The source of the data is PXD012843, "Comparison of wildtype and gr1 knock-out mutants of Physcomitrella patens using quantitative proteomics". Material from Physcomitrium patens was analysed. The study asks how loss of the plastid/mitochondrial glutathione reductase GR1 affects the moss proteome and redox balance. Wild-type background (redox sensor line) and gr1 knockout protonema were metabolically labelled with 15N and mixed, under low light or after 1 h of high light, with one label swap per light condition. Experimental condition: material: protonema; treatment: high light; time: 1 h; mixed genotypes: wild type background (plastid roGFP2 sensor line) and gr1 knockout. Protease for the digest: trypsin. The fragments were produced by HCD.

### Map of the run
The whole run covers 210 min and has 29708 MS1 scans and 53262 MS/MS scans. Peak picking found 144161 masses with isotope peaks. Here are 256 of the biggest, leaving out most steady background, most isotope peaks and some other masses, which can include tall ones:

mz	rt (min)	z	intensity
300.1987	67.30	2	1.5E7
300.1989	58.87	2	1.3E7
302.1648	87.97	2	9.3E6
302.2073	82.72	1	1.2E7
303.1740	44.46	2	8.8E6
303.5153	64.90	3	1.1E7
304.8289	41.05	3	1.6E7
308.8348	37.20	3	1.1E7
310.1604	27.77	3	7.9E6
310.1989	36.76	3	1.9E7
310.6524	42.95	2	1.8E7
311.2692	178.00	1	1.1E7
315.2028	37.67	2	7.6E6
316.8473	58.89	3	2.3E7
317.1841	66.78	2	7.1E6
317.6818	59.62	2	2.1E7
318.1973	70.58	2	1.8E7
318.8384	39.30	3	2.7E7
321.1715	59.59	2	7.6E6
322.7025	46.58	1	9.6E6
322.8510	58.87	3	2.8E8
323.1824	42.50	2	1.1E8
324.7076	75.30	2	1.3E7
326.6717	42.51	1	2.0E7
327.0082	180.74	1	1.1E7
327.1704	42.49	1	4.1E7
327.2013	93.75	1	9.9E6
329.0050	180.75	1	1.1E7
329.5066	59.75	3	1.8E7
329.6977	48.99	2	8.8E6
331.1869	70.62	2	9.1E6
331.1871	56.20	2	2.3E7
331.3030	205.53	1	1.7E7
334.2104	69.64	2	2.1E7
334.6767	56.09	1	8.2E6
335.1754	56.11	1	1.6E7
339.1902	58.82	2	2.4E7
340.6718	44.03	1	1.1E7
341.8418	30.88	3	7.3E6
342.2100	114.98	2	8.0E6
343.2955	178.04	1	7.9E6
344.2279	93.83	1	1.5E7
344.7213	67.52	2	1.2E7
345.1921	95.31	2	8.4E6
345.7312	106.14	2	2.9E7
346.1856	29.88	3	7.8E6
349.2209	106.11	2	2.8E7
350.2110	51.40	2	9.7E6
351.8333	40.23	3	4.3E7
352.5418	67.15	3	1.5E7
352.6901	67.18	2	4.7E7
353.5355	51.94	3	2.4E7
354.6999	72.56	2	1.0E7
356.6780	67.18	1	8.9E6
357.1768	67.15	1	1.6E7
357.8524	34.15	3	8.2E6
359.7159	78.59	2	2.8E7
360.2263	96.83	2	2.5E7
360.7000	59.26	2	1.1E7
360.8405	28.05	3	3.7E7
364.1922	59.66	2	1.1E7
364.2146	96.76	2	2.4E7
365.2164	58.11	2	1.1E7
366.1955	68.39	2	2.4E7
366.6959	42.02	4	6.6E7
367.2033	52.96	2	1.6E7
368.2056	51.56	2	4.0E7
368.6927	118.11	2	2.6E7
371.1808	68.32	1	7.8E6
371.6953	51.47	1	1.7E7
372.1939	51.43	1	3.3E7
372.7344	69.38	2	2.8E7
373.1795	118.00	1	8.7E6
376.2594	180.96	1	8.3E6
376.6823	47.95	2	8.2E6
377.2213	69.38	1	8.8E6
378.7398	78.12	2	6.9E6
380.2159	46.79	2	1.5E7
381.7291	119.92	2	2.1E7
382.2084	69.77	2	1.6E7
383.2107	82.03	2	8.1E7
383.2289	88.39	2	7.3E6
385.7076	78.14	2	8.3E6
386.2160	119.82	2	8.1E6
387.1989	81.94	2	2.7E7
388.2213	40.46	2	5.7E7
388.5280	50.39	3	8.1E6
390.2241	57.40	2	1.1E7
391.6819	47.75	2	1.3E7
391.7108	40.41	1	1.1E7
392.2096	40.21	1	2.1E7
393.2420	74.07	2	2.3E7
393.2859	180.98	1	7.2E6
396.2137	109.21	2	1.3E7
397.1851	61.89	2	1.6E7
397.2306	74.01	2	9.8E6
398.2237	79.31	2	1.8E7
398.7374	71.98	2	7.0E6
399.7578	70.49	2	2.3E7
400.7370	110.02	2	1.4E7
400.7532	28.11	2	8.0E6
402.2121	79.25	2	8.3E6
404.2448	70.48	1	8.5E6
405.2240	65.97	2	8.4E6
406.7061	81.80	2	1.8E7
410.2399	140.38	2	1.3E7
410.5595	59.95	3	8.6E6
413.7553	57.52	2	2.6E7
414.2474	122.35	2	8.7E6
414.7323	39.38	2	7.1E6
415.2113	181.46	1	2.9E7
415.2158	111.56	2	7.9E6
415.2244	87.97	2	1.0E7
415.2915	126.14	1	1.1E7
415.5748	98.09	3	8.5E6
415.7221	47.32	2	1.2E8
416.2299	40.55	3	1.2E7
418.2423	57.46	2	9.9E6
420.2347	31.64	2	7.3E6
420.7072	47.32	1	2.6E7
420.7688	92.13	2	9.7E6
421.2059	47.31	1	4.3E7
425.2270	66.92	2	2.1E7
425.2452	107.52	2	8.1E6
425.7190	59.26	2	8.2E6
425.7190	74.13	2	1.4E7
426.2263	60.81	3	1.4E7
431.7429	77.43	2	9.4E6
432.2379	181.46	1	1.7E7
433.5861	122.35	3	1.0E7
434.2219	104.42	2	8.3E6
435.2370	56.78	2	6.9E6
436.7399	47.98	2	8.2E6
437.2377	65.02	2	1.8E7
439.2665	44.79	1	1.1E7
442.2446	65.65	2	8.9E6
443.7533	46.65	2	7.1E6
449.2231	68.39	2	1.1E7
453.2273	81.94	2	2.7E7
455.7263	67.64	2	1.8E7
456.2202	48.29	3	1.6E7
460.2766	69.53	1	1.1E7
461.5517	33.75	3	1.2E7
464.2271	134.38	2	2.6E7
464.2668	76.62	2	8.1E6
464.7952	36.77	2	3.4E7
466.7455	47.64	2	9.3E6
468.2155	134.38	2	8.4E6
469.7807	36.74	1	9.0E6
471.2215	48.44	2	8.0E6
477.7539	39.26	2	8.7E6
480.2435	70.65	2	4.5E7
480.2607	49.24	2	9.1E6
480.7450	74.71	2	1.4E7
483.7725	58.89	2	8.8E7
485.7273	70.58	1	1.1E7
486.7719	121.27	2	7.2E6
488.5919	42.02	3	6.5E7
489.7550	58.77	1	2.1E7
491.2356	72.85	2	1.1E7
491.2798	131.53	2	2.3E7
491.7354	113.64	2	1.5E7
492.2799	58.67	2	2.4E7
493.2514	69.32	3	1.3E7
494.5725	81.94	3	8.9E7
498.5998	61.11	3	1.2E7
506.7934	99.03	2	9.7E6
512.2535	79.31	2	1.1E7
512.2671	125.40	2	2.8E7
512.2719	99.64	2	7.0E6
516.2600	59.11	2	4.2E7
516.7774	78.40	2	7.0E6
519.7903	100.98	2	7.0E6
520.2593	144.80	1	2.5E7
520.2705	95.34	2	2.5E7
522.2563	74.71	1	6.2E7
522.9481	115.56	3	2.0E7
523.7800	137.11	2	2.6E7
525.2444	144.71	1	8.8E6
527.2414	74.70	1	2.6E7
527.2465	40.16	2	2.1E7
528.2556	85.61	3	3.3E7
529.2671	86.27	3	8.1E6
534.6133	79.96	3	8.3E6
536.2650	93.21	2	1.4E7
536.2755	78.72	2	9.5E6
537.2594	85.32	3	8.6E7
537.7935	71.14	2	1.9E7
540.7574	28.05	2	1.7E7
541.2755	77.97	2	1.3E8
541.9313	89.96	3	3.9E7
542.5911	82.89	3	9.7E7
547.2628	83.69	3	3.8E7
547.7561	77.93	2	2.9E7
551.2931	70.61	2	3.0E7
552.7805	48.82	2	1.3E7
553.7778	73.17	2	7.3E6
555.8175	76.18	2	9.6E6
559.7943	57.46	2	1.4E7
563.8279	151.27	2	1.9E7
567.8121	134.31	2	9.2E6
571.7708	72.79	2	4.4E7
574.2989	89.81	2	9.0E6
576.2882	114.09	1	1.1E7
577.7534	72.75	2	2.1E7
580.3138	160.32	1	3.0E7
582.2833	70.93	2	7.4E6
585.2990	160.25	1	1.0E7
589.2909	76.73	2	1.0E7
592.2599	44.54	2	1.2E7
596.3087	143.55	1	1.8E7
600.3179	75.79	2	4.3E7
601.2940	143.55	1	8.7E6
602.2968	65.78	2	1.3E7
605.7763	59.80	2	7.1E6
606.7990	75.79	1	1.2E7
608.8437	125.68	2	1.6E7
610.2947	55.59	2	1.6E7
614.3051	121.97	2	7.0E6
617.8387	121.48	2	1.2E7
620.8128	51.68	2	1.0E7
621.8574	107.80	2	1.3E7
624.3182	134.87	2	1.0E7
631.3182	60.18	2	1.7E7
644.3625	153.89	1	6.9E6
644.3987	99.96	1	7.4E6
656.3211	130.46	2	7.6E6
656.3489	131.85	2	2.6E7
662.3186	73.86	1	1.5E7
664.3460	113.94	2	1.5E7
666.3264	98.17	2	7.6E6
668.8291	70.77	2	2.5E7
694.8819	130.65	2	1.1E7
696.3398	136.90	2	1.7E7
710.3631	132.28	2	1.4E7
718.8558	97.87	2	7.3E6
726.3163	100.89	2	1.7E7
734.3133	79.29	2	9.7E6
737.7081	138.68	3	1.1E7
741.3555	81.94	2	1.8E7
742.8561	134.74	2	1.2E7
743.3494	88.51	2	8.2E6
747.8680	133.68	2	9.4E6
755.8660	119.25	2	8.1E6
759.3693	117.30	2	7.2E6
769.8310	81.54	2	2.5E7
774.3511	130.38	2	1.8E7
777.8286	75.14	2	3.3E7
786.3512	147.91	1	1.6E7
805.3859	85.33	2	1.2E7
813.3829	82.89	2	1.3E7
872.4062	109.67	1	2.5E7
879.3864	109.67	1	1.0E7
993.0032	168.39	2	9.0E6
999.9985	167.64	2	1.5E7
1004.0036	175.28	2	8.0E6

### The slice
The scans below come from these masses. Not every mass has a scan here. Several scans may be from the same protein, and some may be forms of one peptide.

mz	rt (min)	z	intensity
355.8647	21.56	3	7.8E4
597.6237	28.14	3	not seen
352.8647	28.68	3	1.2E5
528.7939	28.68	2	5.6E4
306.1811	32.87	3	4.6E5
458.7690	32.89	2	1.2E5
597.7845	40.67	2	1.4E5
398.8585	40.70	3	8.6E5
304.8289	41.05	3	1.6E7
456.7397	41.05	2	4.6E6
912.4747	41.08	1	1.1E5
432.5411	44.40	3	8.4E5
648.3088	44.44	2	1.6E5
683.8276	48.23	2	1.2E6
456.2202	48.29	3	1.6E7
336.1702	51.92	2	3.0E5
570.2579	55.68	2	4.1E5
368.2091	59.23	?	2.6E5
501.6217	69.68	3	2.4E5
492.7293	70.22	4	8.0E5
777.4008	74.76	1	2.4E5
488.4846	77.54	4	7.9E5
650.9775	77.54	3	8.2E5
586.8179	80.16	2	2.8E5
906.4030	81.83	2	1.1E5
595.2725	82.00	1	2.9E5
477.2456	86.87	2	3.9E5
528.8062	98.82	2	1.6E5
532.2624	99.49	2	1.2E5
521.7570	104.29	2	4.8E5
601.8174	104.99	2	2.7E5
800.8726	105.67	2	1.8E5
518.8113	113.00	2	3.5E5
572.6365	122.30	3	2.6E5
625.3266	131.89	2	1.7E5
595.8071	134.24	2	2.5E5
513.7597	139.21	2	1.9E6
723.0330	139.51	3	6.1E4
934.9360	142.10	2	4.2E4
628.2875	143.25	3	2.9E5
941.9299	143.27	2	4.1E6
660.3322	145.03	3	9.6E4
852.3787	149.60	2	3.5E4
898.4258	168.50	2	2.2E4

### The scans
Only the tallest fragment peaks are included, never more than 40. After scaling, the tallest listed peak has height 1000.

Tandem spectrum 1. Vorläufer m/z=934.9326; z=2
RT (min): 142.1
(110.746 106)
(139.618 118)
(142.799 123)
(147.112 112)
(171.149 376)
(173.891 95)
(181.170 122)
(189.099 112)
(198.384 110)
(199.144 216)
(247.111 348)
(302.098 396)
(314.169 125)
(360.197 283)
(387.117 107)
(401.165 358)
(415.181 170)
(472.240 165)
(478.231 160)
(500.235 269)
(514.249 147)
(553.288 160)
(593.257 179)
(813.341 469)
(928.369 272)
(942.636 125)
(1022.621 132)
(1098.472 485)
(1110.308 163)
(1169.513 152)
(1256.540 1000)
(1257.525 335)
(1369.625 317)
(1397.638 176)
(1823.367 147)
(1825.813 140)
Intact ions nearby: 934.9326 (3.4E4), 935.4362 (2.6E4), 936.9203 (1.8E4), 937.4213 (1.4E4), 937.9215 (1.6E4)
Peaks accounted for: y1 at 147.11, y4 at 478.23, y5 at 593.26, y7 at 813.34, y8 at 928.37, y10 at 1098.47, y11 at 1169.51, y12 at 1256.54, y13 at 1369.63, b2 at 199.14, b3 at 314.17, b5 at 500.24, a2 at 171.15, a5 at 472.24, internal DDA at 302.10, internal VDDA at 401.17, internal DDAI at 415.18
Ranked matches:
1. VVDDAISAGIDGYDAEMK (99%)

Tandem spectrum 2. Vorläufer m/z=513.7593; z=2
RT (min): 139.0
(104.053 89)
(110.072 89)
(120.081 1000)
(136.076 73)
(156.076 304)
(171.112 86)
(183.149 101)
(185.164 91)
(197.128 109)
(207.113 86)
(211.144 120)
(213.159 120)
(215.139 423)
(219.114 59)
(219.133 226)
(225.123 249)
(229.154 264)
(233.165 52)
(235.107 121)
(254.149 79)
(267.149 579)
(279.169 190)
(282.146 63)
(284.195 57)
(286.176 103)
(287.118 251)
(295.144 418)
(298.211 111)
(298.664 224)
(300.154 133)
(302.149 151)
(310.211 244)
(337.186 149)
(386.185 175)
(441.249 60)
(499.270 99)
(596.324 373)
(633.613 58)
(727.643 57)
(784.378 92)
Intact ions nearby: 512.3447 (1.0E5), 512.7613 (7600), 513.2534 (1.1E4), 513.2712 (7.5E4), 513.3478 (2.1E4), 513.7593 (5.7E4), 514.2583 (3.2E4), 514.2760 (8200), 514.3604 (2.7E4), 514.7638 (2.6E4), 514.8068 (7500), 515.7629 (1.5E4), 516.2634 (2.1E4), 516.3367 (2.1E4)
Peaks accounted for: y1 at 156.08, y2 at 287.12, y3 at 386.19, y4 at 499.27, y5 at 596.32, y5(2+) at 298.66, y7 at 784.38, b3 at 300.15, b2-H2O at 225.12, b3-H2O at 282.15, a2 at 215.14, internal PIV at 310.21, immonium M at 104.05, immonium H at 110.07
Ranked matches:
1. ELGMPIVMH (99%)

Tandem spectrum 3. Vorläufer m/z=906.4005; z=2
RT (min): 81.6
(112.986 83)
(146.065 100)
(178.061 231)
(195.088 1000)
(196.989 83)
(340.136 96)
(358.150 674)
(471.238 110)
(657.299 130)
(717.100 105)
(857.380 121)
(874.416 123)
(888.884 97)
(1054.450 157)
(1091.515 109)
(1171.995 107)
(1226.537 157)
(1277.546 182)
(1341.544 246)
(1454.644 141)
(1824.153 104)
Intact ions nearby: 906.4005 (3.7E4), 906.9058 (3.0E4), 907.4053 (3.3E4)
Peaks accounted for: y9 at 1054.45, y11 at 1226.54, y13 at 1454.64, b2 at 195.09, b3 at 358.15, b4 at 471.24, b6 at 657.30, b3-H2O at 340.14
Ranked matches:
1. GHYLN(+0.98)ATAGTC(+57.02)EEM(+15.99)IK (90%)

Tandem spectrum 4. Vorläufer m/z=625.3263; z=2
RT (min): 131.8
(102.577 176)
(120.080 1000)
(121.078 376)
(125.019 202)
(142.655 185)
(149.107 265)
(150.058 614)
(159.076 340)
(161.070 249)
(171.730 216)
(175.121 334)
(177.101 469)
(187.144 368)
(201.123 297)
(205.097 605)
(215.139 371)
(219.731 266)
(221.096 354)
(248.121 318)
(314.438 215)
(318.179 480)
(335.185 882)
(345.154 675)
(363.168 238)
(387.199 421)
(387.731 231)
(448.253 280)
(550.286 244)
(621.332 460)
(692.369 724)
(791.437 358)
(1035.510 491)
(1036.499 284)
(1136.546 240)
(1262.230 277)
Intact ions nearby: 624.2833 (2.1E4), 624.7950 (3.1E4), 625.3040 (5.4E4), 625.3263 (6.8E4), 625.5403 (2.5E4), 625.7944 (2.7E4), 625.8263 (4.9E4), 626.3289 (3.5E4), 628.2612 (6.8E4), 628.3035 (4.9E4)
Peaks accounted for: y1 at 175.12, y5 at 621.33, y6 at 692.37, y7 at 791.44, y9 at 1035.51, y10 at 1136.55, b2 at 215.14, a2 at 187.14, immonium F at 120.08
Ranked matches:
1. LTDEVAAEVFR (99%)

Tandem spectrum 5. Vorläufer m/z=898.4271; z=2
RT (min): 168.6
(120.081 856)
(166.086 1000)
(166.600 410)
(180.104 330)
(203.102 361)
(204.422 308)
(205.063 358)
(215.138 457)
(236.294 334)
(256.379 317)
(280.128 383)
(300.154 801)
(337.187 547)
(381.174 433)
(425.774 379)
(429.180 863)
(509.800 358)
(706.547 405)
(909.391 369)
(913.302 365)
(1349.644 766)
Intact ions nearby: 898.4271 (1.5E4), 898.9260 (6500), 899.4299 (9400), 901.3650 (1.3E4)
Peaks accounted for: y1 at 166.09, y3 at 280.13, y4 at 381.17, y12 at 1349.64, b3 at 300.15, b4-H2O at 429.18, a2 at 215.14, internal GM(+15.99) at 205.06, immonium F at 120.08
Ranked matches:
1. ELGM(+15.99)PIVMHDYLTGGF (90%)

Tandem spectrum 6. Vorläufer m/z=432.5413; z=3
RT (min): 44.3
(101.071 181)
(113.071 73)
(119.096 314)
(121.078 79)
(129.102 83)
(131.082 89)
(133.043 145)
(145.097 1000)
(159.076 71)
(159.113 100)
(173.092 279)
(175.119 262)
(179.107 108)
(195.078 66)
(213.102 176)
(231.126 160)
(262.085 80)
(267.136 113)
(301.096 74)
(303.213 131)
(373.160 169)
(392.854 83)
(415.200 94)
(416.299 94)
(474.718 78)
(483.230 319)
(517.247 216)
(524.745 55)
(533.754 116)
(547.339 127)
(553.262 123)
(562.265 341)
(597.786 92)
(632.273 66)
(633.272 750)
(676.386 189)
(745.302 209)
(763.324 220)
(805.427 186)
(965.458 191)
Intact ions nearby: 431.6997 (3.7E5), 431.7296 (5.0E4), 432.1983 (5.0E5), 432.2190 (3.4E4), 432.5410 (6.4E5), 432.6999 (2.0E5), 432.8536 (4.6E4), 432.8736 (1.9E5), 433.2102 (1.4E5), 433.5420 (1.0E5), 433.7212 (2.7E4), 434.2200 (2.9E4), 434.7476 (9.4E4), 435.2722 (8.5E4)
Peaks accounted for: y1 at 175.12, y2 at 303.21, y3 at 416.30, y4 at 547.34, y5 at 676.39, y6 at 805.43, y7 at 965.46, y7(2+) at 483.23, y8(2+) at 533.75, y9(2+) at 562.27, y10(2+) at 597.79, b2 at 173.09, y7-NH3(2+) at 474.72, y8-H2O(2+) at 524.75, y9-H2O(2+) at 553.26, a2 at 145.10, internal GT-CO at 131.08, internal GT at 159.08, internal TC(+57.02) at 262.09, immonium C(cam) at 133.04
Ranked matches:
1. TAGTC(+57.02)EEMIKR (99%)

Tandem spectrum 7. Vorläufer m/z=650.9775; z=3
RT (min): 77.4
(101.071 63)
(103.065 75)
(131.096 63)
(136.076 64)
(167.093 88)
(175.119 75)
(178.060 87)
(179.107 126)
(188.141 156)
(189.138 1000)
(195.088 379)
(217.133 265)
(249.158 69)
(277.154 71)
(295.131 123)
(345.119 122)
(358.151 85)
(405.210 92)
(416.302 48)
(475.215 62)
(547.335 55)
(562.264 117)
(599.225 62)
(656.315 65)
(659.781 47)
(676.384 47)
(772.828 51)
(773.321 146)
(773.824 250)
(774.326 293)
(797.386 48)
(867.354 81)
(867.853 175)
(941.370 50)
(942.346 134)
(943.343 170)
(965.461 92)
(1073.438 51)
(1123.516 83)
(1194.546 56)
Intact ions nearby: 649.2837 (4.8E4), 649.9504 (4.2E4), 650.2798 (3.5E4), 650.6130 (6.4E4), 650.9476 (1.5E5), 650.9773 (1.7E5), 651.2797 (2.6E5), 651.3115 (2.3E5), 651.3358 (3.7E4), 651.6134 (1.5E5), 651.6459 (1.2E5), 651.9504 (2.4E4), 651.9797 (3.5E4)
Compared with scan 6, this peptide measures about 655.31 Da heavier. Shared peaks include scan 6's y1, y3, y4, y5, y7 and y9(2+).
Peaks accounted for: y1 at 175.12, y3 at 416.30, y4 at 547.34, y5 at 676.38, y7 at 965.46, y9 at 1123.52, y9(2+) at 562.26, y10 at 1194.55, y14(2+) at 797.39, b2 at 195.09, b3 at 358.15, b6 at 656.32, a2 at 167.09, immonium Y at 136.08
Ranked matches:
1. GHYLNATAGTC(+57.02)EEMIKR (99%)

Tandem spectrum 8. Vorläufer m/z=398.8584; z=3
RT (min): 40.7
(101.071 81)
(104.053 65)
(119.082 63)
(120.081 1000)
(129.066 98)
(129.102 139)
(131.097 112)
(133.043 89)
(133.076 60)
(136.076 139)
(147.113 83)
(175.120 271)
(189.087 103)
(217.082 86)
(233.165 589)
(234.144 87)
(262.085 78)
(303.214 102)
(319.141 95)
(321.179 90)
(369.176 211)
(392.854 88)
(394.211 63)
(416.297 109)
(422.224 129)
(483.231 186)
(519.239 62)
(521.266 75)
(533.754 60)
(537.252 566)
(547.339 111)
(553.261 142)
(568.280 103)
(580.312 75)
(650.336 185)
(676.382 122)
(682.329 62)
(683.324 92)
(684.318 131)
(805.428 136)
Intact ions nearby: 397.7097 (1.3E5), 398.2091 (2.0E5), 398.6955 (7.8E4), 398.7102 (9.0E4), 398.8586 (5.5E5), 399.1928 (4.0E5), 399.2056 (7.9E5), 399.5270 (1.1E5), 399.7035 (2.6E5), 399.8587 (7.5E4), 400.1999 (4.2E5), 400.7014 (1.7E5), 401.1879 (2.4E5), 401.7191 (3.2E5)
Relative to scan 6, the neutral mass is about 101.05 Da lighter. Recurring here: scan 6's y1, y2, y3, y4, y5, y6, y7(2+) and y8(2+).
Peaks accounted for: y1 at 175.12, y2 at 303.21, y3 at 416.30, y4 at 547.34, y5 at 676.38, y6 at 805.43, y7(2+) at 483.23, y8(2+) at 533.75, b2 at 129.07, y6-H2O(2+) at 394.21, y9-H2O(2+) at 553.26, a2 at 101.07, precursor-H2O(3+) at 392.85, immonium M at 104.05, immonium C(cam) at 133.04
Ranked matches:
1. AGTC(+57.02)EEMIKR (99%)

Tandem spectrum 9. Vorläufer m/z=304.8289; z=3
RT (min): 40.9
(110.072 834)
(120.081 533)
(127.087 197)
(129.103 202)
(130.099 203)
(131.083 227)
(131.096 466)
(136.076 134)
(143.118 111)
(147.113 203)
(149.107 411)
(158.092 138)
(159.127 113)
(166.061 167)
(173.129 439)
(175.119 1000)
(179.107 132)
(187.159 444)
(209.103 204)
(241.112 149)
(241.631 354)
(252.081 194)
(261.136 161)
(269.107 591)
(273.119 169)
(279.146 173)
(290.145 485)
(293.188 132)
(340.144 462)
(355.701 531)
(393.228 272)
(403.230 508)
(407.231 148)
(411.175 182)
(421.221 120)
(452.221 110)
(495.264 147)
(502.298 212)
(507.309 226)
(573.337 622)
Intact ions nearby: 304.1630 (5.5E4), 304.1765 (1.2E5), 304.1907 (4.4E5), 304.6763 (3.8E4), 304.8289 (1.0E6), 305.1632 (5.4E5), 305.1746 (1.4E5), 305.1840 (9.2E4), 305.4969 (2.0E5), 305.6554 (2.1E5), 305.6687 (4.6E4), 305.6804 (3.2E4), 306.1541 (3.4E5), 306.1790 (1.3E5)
Peaks accounted for: y1 at 175.12, y2 at 290.15, y3 at 403.23, y4 at 502.30, y5 at 573.34, y6(2+) at 355.70, y7(2+) at 421.22, b3 at 340.14, y1-NH3 at 158.09, y2-NH3 at 273.12, internal HA at 209.10, internal MH-CO at 241.11, internal MH at 269.11, immonium H at 110.07
Ranked matches:
1. AMHAVLDR (99%)

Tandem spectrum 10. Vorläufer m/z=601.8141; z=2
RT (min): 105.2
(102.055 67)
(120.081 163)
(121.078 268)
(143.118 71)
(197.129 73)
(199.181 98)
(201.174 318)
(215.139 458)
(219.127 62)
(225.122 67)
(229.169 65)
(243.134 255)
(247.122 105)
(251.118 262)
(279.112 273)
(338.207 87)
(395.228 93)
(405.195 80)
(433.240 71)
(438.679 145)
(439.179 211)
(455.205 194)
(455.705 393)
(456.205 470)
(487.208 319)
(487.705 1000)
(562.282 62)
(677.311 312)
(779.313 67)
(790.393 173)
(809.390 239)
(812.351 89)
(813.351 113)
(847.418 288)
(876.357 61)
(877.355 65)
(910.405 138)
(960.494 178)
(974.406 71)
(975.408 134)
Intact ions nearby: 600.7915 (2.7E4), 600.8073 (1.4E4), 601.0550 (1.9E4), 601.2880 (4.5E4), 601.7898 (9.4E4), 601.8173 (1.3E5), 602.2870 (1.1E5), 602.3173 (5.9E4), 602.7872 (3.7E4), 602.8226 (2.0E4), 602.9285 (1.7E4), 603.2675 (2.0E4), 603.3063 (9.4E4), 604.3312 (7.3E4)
Peaks accounted for: y4 at 433.24, y5 at 562.28, y6 at 677.31, y7 at 790.39, y8 at 847.42, y9 at 960.49, b2 at 243.13, b2-H2O at 225.12, b3-H2O at 338.21, b4-H2O at 395.23, a1 at 102.06, a2 at 215.14
Ranked matches:
1. ELLGIDESQAK (90%)

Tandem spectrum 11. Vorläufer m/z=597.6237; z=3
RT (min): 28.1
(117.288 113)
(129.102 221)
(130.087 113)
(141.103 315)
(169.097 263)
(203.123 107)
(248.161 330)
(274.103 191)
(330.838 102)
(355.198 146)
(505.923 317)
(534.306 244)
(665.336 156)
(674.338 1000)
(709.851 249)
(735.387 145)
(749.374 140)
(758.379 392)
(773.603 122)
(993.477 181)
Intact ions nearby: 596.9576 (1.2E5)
Peaks accounted for: y2 at 248.16, y6 at 735.39, y8 at 993.48, y11(2+) at 674.34, y12(2+) at 709.85, y13(2+) at 758.38, y13(3+) at 505.92, b3 at 274.10, y1-H2O at 129.10, y1-NH3 at 130.09, y11-H2O(2+) at 665.34, y13-H2O(2+) at 749.37, internal PA-CO at 141.10, internal PA at 169.10, internal PEK at 355.20
Ranked matches:
1. GDTPAPEKEETKEETK via the M+2 peak (90%)

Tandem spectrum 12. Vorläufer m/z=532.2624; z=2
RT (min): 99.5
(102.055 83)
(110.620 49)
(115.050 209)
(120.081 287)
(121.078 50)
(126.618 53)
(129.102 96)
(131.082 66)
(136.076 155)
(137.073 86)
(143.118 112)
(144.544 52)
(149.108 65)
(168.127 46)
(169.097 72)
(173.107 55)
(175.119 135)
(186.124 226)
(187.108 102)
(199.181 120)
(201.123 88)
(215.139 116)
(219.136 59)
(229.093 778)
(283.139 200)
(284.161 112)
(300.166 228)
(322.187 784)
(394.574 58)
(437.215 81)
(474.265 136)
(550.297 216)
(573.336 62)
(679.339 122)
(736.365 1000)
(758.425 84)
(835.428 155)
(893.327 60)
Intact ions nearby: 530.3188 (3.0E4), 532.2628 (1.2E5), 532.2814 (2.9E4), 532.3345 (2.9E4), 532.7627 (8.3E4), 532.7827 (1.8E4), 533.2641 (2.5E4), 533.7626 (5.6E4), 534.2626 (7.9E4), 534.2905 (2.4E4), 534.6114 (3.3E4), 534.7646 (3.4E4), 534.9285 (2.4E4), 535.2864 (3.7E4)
Peaks accounted for: y1 at 175.12, y2 at 322.19, y3 at 437.22, y4 at 550.30, y5 at 679.34, y6 at 736.37, y7 at 835.43, b2 at 115.05, b3 at 229.09, immonium E at 102.06, immonium F at 120.08
Ranked matches:
1. GGNVGELDFR (99%)

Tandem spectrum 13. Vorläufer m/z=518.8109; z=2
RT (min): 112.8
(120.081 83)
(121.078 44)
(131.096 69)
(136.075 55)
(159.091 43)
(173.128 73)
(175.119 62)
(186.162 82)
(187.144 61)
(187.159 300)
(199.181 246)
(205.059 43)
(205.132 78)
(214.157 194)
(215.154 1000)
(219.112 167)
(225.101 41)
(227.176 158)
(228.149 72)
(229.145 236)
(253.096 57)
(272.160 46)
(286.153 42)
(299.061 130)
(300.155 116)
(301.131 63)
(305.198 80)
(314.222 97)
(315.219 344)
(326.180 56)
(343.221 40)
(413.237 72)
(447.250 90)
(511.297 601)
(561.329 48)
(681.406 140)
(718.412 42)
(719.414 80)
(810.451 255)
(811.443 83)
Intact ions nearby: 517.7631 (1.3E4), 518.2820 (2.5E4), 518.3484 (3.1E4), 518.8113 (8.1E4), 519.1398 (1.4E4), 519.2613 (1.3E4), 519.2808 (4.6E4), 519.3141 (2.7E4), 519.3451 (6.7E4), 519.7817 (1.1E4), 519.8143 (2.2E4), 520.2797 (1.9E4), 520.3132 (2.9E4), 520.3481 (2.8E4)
Peaks accounted for: y1 at 175.12, y5 at 511.30, y7 at 681.41, y8 at 810.45, b2 at 227.18, b4 at 413.24, y3-NH3 at 326.18, a2 at 199.18, internal LEG at 300.16
Ranked matches:
1. ILEGLPAPAR (99%)

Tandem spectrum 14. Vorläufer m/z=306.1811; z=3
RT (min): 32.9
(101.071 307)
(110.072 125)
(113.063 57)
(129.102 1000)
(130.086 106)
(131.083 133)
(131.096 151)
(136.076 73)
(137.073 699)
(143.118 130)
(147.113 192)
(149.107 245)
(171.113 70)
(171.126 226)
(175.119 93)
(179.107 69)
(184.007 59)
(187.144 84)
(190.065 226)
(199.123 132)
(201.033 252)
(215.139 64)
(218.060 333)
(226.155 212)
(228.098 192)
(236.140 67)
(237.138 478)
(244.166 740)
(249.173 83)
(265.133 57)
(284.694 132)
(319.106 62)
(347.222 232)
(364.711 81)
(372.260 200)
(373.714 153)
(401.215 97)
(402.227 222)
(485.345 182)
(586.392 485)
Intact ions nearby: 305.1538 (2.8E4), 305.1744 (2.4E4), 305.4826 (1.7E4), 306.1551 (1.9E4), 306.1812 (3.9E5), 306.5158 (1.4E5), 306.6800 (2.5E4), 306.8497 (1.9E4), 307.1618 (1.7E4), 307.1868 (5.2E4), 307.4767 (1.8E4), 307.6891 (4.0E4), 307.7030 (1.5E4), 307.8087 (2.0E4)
Peaks accounted for: y1 at 147.11, y2 at 244.17, y3 at 372.26, y4 at 485.35, y5 at 586.39, y6(2+) at 373.71, y7(2+) at 402.23, b2 at 171.11, y1-H2O at 129.10, y1-NH3 at 130.09, y2-H2O at 226.16, y5-H2O(2+) at 284.69, y6-H2O(2+) at 364.71, a2 at 143.12, internal GC(+57.02)T at 319.11
Ranked matches:
1. LGC(+57.02)TIKPK (99%)

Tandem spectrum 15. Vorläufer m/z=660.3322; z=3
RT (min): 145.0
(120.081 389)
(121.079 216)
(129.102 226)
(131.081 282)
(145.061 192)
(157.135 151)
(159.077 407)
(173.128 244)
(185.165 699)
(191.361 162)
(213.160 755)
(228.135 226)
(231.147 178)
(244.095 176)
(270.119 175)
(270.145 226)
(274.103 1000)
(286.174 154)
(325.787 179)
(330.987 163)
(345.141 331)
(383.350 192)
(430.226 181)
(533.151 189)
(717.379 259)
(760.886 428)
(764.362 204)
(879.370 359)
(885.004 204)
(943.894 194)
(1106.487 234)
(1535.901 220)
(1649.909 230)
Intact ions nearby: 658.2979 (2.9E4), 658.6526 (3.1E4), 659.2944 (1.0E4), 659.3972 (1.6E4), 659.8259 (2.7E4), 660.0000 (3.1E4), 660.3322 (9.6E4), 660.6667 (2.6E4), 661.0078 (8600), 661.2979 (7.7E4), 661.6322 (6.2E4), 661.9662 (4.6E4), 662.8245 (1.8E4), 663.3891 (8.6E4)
Peaks accounted for: y6 at 764.36, y13(2+) at 760.89, b2 at 159.08, b3 at 274.10, b4 at 345.14, y1-H2O at 129.10, a2 at 131.08, internal GDA at 244.10
Ranked matches:
1. TGDAISLSVQELVDC(+57.02)DKK via the M+1 peak (90%)

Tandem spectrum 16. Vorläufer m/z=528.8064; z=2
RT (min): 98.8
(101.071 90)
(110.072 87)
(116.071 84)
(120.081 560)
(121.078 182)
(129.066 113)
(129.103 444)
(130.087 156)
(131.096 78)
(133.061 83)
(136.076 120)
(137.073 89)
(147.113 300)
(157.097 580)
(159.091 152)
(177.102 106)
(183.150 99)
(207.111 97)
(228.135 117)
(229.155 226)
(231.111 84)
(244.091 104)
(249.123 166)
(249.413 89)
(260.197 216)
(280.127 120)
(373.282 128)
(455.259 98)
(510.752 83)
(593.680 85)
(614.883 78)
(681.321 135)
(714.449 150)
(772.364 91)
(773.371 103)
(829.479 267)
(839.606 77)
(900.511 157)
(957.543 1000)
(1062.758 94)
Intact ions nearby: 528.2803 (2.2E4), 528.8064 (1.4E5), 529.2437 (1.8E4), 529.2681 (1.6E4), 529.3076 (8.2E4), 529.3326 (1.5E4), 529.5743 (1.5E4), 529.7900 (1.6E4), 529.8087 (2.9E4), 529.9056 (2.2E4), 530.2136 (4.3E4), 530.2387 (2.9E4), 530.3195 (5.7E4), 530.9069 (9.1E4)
Peaks accounted for: y1 at 147.11, y2 at 260.20, y3 at 373.28, y6 at 714.45, y7 at 829.48, y8 at 900.51, y9 at 957.54, b2 at 157.10, b3 at 228.14, y1-NH3 at 130.09, a2 at 129.10, internal GA-CO at 101.07, internal GA at 129.07, internal GAD at 244.09, internal NNLL at 455.26
Ranked matches:
1. VGADNNLLLK (99%)

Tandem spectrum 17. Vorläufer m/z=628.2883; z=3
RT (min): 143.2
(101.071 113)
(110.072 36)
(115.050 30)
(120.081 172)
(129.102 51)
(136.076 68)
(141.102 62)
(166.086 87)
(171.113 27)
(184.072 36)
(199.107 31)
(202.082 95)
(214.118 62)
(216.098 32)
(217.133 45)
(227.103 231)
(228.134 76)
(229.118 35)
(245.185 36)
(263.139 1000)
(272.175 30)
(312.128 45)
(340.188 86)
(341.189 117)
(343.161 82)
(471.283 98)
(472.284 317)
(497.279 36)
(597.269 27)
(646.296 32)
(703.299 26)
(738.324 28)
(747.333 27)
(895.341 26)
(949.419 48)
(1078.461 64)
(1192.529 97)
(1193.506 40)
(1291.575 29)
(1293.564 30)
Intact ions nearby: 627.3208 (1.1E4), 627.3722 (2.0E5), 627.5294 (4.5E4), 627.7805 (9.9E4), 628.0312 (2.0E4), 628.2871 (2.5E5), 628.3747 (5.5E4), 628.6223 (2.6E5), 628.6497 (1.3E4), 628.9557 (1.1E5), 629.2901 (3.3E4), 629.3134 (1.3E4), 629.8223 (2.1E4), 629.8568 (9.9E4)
Peaks accounted for: y1 at 166.09, y2 at 263.14, b2 at 115.05, b3 at 228.13, b4 at 343.16, b9 at 949.42, b10 at 1078.46, b12 at 1291.58, b12(2+) at 646.30, b14-NH3(2+) at 738.32, internal GL at 171.11, internal NS-H2O at 184.07, internal NS at 202.08, internal NV at 214.12, internal SQ at 216.10, internal LD at 229.12, immonium Q at 101.07, immonium F at 120.08
Ranked matches:
1. GGLDFTKDDENVNSQPF (99%)

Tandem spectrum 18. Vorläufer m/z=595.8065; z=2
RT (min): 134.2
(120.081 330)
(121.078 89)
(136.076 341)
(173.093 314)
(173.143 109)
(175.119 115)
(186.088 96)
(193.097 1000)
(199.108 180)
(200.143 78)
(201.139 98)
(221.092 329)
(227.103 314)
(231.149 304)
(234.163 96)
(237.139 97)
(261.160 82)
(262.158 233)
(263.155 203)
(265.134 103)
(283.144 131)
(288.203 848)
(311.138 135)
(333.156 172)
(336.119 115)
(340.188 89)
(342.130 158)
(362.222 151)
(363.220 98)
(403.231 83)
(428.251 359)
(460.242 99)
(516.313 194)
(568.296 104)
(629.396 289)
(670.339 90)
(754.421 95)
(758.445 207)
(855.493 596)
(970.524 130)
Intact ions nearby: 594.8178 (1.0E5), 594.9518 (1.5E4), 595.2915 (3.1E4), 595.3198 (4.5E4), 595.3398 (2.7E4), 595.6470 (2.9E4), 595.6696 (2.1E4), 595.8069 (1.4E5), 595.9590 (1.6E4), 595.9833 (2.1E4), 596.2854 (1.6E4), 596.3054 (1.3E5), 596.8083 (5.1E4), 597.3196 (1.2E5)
Peaks accounted for: y1 at 175.12, y2 at 288.20, y3 at 403.23, y4 at 516.31, y5 at 629.40, y6 at 758.45, y7 at 855.49, y7(2+) at 428.25, y8 at 970.52, b2 at 221.09, b3 at 336.12, a2 at 193.10, internal PE-CO at 199.11, internal PE at 227.10, internal PEI at 340.19, internal DPE at 342.13, internal PEIID at 568.30, immonium Y at 136.08
Ranked matches:
1. GYDPEIIDIR (99%)

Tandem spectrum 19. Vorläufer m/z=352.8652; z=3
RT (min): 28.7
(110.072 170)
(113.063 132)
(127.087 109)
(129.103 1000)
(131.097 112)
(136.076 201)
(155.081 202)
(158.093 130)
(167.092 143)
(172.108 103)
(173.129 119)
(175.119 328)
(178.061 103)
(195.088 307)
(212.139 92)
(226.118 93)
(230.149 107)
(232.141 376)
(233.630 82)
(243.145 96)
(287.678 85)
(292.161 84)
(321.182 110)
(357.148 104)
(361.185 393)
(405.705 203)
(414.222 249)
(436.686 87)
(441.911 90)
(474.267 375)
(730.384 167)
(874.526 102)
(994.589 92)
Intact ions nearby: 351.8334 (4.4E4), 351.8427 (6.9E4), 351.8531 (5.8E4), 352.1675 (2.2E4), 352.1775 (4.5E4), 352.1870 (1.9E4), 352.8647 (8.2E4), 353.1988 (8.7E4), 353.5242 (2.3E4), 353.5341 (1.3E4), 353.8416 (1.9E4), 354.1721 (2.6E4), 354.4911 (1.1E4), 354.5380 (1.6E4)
Peaks accounted for: y1 at 175.12, y2 at 232.14, y3 at 361.19, y4 at 474.27, y7 at 730.38, y8(2+) at 414.22, b2 at 230.15, b6(2+) at 292.16, y1-NH3 at 158.09, y8-NH3(2+) at 405.71, b2-H2O at 212.14, internal PG-CO at 127.09, internal PG at 155.08, internal PGA at 226.12
Ranked matches:
1. TKPGAQLEGR (98%)

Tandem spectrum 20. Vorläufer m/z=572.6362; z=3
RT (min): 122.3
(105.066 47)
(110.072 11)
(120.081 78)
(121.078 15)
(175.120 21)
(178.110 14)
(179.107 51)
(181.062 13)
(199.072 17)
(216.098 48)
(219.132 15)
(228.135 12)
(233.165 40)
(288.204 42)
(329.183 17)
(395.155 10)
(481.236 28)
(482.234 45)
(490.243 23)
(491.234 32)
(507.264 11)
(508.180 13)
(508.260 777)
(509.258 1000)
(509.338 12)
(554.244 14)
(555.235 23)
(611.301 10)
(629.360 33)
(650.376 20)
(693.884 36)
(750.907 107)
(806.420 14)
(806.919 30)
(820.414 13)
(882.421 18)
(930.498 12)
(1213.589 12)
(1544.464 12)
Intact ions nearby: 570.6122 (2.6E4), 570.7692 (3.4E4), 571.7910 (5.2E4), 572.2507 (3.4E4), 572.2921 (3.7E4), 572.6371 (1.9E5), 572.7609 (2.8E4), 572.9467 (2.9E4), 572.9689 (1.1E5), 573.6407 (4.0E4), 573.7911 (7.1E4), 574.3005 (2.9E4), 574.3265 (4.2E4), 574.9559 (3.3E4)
Peaks accounted for: y1 at 175.12, y2 at 288.20, y7 at 930.50, y10(2+) at 629.36, y11(2+) at 693.88, y12(2+) at 750.91, b2 at 216.10, y13-NH3(2+) at 806.42, b2-NH3 at 199.07, b5-NH3 at 555.24
Ranked matches:
1. SQNEITIRDELELR (90%)

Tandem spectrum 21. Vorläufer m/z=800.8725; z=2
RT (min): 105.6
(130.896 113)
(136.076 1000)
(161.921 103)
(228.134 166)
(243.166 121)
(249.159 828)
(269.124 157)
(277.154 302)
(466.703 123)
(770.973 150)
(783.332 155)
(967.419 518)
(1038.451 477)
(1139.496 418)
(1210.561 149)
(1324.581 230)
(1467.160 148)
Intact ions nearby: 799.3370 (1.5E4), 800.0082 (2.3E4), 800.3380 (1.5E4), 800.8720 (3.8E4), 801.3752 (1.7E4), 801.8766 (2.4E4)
Peaks accounted for: y8 at 967.42, y9 at 1038.45, y10 at 1139.50, y11 at 1210.56, y12 at 1324.58, b2 at 277.15, y2-NH3 at 243.17, a2 at 249.16, internal LN at 228.13, immonium Y at 136.08
Ranked matches:
1. YLNATAGTC(+57.02)EEMIK (90%)

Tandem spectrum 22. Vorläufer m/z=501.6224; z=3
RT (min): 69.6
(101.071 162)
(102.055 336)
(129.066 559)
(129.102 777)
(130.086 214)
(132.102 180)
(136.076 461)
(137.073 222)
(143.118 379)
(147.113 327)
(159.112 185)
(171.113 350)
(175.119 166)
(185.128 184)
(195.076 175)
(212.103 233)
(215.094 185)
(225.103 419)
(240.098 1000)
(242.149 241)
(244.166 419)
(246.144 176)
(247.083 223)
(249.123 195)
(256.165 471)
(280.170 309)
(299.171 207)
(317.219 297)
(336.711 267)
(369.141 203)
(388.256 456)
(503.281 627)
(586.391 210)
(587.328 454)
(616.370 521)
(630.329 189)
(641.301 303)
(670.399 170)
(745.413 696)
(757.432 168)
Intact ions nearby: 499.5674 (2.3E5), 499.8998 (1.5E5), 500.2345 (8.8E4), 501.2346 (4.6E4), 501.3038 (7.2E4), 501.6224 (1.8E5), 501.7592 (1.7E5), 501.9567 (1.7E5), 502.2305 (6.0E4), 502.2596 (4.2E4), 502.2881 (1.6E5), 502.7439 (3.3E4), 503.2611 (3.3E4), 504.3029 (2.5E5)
Compared with scan 14, this peptide measures about 586.32 Da heavier. The peaks in common include that scan's y1, y2 and y5. Moved by the same mass: scan 14's b2 to 757.43 (b7 here).
Peaks accounted for: y1 at 147.11, y2 at 244.17, y5 at 586.39, y12(2+) at 670.40, b5 at 587.33, b7 at 757.43, y1-H2O at 129.10, y1-NH3 at 130.09, immonium Y at 136.08
Ranked matches:
1. YGRPLLGC(+57.02)TIKPK (99%)

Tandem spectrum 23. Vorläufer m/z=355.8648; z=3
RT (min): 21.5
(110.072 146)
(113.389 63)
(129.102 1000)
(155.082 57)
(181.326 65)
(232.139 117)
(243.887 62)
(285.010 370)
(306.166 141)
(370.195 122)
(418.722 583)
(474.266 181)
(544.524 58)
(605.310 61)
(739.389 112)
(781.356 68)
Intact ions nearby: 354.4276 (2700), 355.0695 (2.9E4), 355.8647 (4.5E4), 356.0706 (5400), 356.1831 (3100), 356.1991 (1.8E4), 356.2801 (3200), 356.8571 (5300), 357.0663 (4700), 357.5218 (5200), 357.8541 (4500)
Peaks accounted for: y2 at 232.14, y4 at 474.27, y5(2+) at 306.17, y7 at 739.39, y7(2+) at 370.20, y8(2+) at 418.72, internal PG at 155.08, immonium H at 110.07
Ranked matches:
1. TKPGAHLEGR (99%)

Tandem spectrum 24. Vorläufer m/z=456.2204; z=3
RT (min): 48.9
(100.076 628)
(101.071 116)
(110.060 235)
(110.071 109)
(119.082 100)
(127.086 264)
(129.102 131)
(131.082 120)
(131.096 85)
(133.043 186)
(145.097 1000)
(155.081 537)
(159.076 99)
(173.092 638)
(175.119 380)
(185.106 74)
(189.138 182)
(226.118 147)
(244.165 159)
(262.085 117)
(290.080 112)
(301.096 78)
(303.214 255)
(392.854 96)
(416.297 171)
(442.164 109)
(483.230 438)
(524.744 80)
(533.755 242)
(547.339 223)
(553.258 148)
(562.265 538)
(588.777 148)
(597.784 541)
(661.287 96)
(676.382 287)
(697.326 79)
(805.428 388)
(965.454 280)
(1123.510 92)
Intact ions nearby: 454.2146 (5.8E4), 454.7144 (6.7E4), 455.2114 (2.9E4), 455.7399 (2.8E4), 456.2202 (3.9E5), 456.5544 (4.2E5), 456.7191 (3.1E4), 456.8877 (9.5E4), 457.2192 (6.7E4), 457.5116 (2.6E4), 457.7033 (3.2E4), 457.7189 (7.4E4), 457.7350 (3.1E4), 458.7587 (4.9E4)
Against scan 6, the neutral mass is about 71.04 Da heavier. The peaks in common include scan 6's y4, y5, y6, y7, y7(2+), y8(2+), y9(2+) and y10(2+).
Peaks accounted for: y1 at 175.12, y2 at 303.21, y3 at 416.30, y4 at 547.34, y5 at 676.38, y6 at 805.43, y7 at 965.45, y7(2+) at 483.23, y8(2+) at 533.76, y9(2+) at 562.27, y10(2+) at 597.78, b2 at 173.09, y8-H2O(2+) at 524.74, y9-H2O(2+) at 553.26, y10-H2O(2+) at 588.78, b2-H2O at 155.08, b3-H2O at 226.12, a2 at 145.10, internal GT-CO at 131.08, internal GT at 159.08, internal TC(+57.02) at 262.09, internal C(+57.02)E at 290.08, immonium C(cam) at 133.04
Ranked matches:
1. ATAGTC(+57.02)EEMIKR (99%)

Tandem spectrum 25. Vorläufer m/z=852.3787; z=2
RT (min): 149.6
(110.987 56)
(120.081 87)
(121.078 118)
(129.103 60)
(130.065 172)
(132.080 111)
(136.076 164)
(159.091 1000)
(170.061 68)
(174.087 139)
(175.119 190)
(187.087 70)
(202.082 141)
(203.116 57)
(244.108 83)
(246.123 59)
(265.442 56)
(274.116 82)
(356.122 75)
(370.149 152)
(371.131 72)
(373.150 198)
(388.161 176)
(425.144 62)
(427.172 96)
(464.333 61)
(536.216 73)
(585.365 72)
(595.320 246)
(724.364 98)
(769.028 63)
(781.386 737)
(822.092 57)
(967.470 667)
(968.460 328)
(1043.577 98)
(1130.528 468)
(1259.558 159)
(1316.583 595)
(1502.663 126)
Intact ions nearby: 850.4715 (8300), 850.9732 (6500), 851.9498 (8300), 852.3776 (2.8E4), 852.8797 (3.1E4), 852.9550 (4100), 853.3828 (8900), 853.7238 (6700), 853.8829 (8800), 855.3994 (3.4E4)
Peaks accounted for: y1 at 175.12, y5 at 595.32, y6 at 724.36, y7 at 781.39, y8 at 967.47, y9 at 1130.53, y10 at 1259.56, y11 at 1316.58, y12 at 1502.66, b2 at 202.08, b3 at 388.16, b3-H2O at 370.15, b3-NH3 at 371.13, b4-H2O at 427.17, a2 at 174.09, internal WG at 244.11, internal WGE at 373.15, internal WGEY at 536.22, immonium Y at 136.08, immonium W at 159.09
Ranked matches:
1. NSWGEYWGESGYLR (99%)

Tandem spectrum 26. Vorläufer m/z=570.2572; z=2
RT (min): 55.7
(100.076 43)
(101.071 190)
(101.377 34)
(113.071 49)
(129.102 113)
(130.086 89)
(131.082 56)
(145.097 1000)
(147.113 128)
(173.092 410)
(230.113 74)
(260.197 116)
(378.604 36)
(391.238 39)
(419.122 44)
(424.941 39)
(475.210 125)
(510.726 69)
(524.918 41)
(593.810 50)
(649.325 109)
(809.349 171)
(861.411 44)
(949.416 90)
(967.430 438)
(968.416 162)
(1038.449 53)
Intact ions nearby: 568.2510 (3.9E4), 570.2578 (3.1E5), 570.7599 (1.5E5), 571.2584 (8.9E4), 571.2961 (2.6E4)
Relative to scan 6, this peptide measures about 156.10 Da lighter. Recurring here: scan 6's b2. Moved by the same mass: that scan's y2 to 147.11 (y1 here), y3 to 260.20 (y2 here), y4 to 391.24 (y3 here), y6 to 649.33 (y5 here), y7 to 809.35 (y6 here).
Peaks accounted for: y1 at 147.11, y2 at 260.20, y3 at 391.24, y5 at 649.33, y6 at 809.35, y8 at 967.43, y9 at 1038.45, b2 at 173.09, b3 at 230.11, y1-H2O at 129.10, y1-NH3 at 130.09, y8-H2O at 949.42, y8-H2O(2+) at 475.21, y9-H2O(2+) at 510.73, a2 at 145.10, internal C(+57.02)EE at 419.12
Ranked matches:
1. TAGTC(+57.02)EEMIK (99%)

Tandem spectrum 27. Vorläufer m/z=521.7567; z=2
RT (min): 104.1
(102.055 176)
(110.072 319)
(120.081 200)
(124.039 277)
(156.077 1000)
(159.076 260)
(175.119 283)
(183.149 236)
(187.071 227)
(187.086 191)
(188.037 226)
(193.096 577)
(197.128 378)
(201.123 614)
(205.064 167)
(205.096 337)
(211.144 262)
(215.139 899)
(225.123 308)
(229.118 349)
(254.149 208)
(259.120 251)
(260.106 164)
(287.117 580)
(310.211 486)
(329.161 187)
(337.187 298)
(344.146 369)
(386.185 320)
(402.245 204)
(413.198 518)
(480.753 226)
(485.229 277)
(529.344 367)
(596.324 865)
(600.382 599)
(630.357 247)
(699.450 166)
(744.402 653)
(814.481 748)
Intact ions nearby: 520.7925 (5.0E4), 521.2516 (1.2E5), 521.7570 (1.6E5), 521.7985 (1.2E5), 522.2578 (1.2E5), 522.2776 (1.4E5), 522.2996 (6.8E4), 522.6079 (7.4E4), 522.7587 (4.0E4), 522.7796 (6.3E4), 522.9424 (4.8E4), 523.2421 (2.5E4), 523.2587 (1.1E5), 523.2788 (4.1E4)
Relative to scan 2, this peptide measures about 15.99 Da heavier. Shared peaks include scan 2's y1, y2, y3 and y5.
Peaks accounted for: y1 at 156.08, y2 at 287.12, y3 at 386.19, y5 at 596.32, b2-H2O at 225.12, a1 at 102.06, a2 at 215.14, internal PIV at 310.21, immonium H at 110.07
Ranked matches:
1. ELGM(+15.99)PIVMH (99%)

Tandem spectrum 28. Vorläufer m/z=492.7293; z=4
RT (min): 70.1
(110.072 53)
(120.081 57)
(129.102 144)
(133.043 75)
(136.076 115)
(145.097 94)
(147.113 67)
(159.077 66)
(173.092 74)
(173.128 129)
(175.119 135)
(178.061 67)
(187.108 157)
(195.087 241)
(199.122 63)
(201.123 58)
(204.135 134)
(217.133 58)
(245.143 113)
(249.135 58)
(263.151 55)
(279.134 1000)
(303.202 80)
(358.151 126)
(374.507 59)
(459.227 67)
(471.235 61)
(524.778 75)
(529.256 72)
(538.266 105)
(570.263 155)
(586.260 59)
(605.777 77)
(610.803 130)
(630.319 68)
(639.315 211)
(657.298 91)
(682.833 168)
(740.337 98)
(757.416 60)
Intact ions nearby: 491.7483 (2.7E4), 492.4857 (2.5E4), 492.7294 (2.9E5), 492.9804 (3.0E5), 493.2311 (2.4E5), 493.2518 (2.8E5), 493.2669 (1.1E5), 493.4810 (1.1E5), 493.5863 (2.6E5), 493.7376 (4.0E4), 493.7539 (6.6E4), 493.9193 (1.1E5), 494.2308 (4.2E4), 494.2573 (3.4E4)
Compared with scan 3, the neutral mass is about 156.10 Da heavier. Shared peaks include scan 3's b2, b3, b4 and b6.
Peaks accounted for: y1 at 175.12, y9(2+) at 570.26, y10(2+) at 605.78, b2 at 195.09, b3 at 358.15, b4 at 471.24, b5 at 586.26, b6 at 657.30, y6-CH4SO at 757.42, y9-CH4SO(2+) at 538.27, b7-H2O at 740.34, immonium H at 110.07, immonium C(cam) at 133.04, immonium Y at 136.08
Ranked matches:
1. GHYLN(+0.98)ATAGTC(+57.02)EEM(+15.99)IKR (98%)

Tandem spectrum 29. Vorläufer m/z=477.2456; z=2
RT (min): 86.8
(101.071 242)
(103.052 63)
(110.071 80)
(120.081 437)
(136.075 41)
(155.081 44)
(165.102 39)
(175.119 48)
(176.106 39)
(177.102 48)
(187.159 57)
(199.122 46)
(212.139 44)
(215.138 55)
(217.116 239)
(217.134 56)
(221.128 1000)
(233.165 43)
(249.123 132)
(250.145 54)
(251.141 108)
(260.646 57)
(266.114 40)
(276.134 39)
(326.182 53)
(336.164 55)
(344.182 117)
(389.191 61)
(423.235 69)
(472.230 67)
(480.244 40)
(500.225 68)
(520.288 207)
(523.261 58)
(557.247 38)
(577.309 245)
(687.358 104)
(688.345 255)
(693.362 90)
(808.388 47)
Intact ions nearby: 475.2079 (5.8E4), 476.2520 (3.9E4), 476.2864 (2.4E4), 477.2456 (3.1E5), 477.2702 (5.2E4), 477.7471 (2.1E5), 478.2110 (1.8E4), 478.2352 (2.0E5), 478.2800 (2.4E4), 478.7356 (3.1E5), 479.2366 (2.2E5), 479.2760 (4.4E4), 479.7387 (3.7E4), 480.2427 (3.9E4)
Peaks accounted for: y3 at 326.18, y4 at 423.24, y5 at 520.29, y5(2+) at 260.65, y6 at 577.31, b2 at 249.12, y7-NH3 at 688.35, a2 at 221.13, internal GP at 155.08, internal FQ at 276.13, internal GPPH at 389.19, immonium Q at 101.07, immonium H at 110.07, immonium F at 120.08
Ranked matches:
1. TFQGPPHGI (99%)

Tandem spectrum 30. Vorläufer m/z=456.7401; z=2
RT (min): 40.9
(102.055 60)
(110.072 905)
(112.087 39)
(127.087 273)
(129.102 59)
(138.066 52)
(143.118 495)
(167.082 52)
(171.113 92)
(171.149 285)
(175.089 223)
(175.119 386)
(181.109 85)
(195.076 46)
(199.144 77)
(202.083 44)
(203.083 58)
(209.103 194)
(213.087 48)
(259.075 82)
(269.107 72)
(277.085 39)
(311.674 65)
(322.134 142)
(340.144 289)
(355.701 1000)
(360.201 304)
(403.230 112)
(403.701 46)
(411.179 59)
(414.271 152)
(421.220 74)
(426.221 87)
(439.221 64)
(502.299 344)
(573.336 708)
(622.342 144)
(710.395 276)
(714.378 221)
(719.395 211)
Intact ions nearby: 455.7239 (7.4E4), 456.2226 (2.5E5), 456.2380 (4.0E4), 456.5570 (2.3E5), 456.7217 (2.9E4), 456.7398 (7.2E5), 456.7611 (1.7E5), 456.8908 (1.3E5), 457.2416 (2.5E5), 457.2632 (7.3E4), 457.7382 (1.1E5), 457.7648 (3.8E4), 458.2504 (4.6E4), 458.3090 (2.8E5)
The same neutral mass as scan 9, at another charge and at about the same time. Shared peaks include scan 9's b3, y1, y3, y4, y5, y6(2+) and y7(2+).
Peaks accounted for: y1 at 175.12, y3 at 403.23, y4 at 502.30, y5 at 573.34, y6 at 710.40, y6(2+) at 355.70, y7(2+) at 421.22, b2 at 203.08, b3 at 340.14, b4 at 411.18, b3-H2O at 322.13, a2 at 175.09, internal AV-CO at 143.12, internal AV at 171.11, internal HA-CO at 181.11, internal HA at 209.10, internal MH at 269.11, immonium H at 110.07, immonium R-NH3 at 112.09
Ranked matches:
1. AMHAVLDR (99%)

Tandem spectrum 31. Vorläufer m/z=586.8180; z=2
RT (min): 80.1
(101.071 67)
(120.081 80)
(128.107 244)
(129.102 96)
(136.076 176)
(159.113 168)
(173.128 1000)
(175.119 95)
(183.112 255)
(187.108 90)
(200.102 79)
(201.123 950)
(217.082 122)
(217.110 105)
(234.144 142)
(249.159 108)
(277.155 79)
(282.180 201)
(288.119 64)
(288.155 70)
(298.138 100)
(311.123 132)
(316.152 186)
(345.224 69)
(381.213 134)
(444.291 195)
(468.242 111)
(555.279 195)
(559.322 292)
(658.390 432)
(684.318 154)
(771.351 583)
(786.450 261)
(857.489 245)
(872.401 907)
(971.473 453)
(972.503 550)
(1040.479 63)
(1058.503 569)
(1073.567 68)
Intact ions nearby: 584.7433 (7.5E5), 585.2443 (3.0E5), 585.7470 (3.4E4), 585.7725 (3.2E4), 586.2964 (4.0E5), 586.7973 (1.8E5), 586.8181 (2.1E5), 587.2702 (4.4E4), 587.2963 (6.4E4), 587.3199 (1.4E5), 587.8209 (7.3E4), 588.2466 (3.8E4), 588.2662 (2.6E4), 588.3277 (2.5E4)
Peaks accounted for: y1 at 175.12, y3 at 345.22, y4 at 444.29, y5 at 559.32, y6 at 658.39, y7 at 786.45, y8 at 857.49, y9 at 972.50, y10 at 1073.57, b2 at 201.12, b3 at 316.15, b2-H2O at 183.11, b3-H2O at 298.14, a2 at 173.13, a3 at 288.16, internal AQ at 200.10, internal TD at 217.08, internal TDA at 288.12, immonium Q at 101.07
Ranked matches:
1. VTDAQVDVAVR (99%)
Probable co-eluting peptide: ISVTSESSFSK, charge 2, m/z 586.30; its peaks: y2 at 234.14, y3 at 381.21, y5 at 555.28, y6 at 684.32, y7 at 771.35, y8 at 872.40, y9 at 971.47, y10 at 1058.50

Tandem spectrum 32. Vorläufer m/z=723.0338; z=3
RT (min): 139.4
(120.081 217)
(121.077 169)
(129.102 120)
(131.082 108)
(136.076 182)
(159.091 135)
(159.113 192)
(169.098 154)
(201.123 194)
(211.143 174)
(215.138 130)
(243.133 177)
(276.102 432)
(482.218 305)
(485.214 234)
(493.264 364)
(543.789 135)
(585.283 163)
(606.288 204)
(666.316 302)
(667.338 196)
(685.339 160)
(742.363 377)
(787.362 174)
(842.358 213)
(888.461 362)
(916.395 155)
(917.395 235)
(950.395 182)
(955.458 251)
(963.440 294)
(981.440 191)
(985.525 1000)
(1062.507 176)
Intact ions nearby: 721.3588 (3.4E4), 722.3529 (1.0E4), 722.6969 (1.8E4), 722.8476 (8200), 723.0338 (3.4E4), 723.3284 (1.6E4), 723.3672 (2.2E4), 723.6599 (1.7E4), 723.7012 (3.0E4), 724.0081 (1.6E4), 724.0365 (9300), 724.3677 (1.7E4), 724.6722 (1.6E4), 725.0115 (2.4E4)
Peaks accounted for: y8 at 888.46, y9 at 985.53, y9(2+) at 493.26, y10(2+) at 543.79, b6 at 666.32, b9 at 981.44, y1-H2O at 129.10, y2-NH3 at 201.12, y14-NH3(2+) at 742.36, b9-H2O at 963.44, b9-H2O(2+) at 482.22, b10-H2O at 1062.51, internal PA at 169.10, internal EI-CO at 215.14, internal EI at 243.13
Ranked matches:
1. LVNHSDPMSVTPAEIDELAK via the M+1 peak (90%)

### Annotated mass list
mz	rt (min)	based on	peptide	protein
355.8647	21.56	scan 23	TKPGAHLEGR	Uncharacterized protein (A0A2K1JH71)
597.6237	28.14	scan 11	GDTPAPEKEETKEETK via the M+2 peak	Uncharacterized protein (A0A2K1JH71)
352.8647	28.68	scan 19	TKPGAQLEGR	a variant or close relative of Uncharacterized protein (A0A2K1JH71)
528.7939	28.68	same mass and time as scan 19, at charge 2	TKPGAQLEGR	a variant or close relative of Uncharacterized protein (A0A2K1JH71)
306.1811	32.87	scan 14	LGC(+57.02)TIKPK	rbcL
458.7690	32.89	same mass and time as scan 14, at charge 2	LGC(+57.02)TIKPK	rbcL
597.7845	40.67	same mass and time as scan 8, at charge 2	AGTC(+57.02)EEMIKR	rbcL
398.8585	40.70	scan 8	AGTC(+57.02)EEMIKR	rbcL
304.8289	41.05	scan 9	AMHAVLDR	rbcL
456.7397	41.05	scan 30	AMHAVLDR	rbcL
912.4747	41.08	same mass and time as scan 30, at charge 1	AMHAVLDR	rbcL
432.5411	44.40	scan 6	TAGTC(+57.02)EEMIKR	rbcL
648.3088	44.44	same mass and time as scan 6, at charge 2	TAGTC(+57.02)EEMIKR	rbcL
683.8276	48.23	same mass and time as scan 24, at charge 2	ATAGTC(+57.02)EEMIKR	rbcL
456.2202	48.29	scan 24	ATAGTC(+57.02)EEMIKR	rbcL
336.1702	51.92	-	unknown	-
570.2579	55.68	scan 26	TAGTC(+57.02)EEMIK	rbcL
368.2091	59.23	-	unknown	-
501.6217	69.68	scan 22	YGRPLLGC(+57.02)TIKPK	rbcL
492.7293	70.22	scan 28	GHYLN(+0.98)ATAGTC(+57.02)EEM(+15.99)IKR	rbcL
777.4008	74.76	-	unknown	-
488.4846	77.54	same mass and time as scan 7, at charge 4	GHYLNATAGTC(+57.02)EEMIKR	rbcL
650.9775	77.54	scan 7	GHYLNATAGTC(+57.02)EEMIKR	rbcL
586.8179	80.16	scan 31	VTDAQVDVAVR	Uncharacterized protein (A0A2K1JH71)
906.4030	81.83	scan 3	GHYLN(+0.98)ATAGTC(+57.02)EEM(+15.99)IK	rbcL
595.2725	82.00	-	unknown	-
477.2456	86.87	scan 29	TFQGPPHGI	rbcL
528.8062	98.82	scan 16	VGADNNLLLK	Zeta-carotene desaturase (A0A2K1J337)
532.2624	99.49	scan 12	GGNVGELDFR	Zeta-carotene desaturase (A0A2K1J337)
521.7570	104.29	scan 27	ELGM(+15.99)PIVMH	rbcL
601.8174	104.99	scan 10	ELLGIDESQAK	Uncharacterized protein (A0A2K1JH71)
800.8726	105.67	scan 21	YLNATAGTC(+57.02)EEMIK	rbcL
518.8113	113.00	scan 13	ILEGLPAPAR	Uncharacterized protein (A0A2K1JH71)
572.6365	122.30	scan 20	SQNEITIRDELELR	Uncharacterized protein (A0A2K1JH71)
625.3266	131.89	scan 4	LTDEVAAEVFR	a variant or close relative of Uncharacterized protein (A0A2K1JH71)
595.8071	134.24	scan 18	GYDPEIIDIR	pyruvate dehydrogenase (acetyl-transferring) (A9SPL8)
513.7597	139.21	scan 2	ELGMPIVMH	rbcL
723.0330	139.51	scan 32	LVNHSDPMSVTPAEIDELAK via the M+1 peak	Uncharacterized protein (A0A2K1JH71)
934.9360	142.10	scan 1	VVDDAISAGIDGYDAEMK	Uncharacterized protein (A0A2K1JH71)
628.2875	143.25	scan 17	GGLDFTKDDENVNSQPF	rbcL
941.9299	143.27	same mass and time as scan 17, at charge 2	GGLDFTKDDENVNSQPF	rbcL
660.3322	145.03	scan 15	TGDAISLSVQELVDC(+57.02)DKK via the M+1 peak	Granulins domain-containing protein (A9TQW9)
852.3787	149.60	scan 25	NSWGEYWGESGYLR	Granulins domain-containing protein (A9TQW9)
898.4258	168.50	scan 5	ELGM(+15.99)PIVMHDYLTGGF	rbcL

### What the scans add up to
- Scans 1, 4, 10, 11, 13, 19, 20, 23, 31 and 32: 10 peptides of Uncharacterized protein (LOC112291350, A0A2K1JH71) or of its close relatives.
- Scans 2, 3, 5, 6, 7, 8, 9, 14, 17, 21, 22, 24, 26, 27, 28, 29 and 30: 14 peptides of Ribulose bisphosphate carboxylase large chain (rbcL, P34915). These scans cover residues 147-155, 165-177, 195-211, 237-253, 259-274 and 296-303 of its 475 residues.
- Scans 12 and 16: 2 peptides of Zeta-carotene desaturase (LOC112294714, A0A2K1J337). These scans cover residues 156-165 and 175-184 of its 588 residues.
- Scans 15 and 25: 2 peptides of Granulins domain-containing protein (LOC112296134, A9TQW9). These scans cover residues 174-191 and 313-326 of its 457 residues.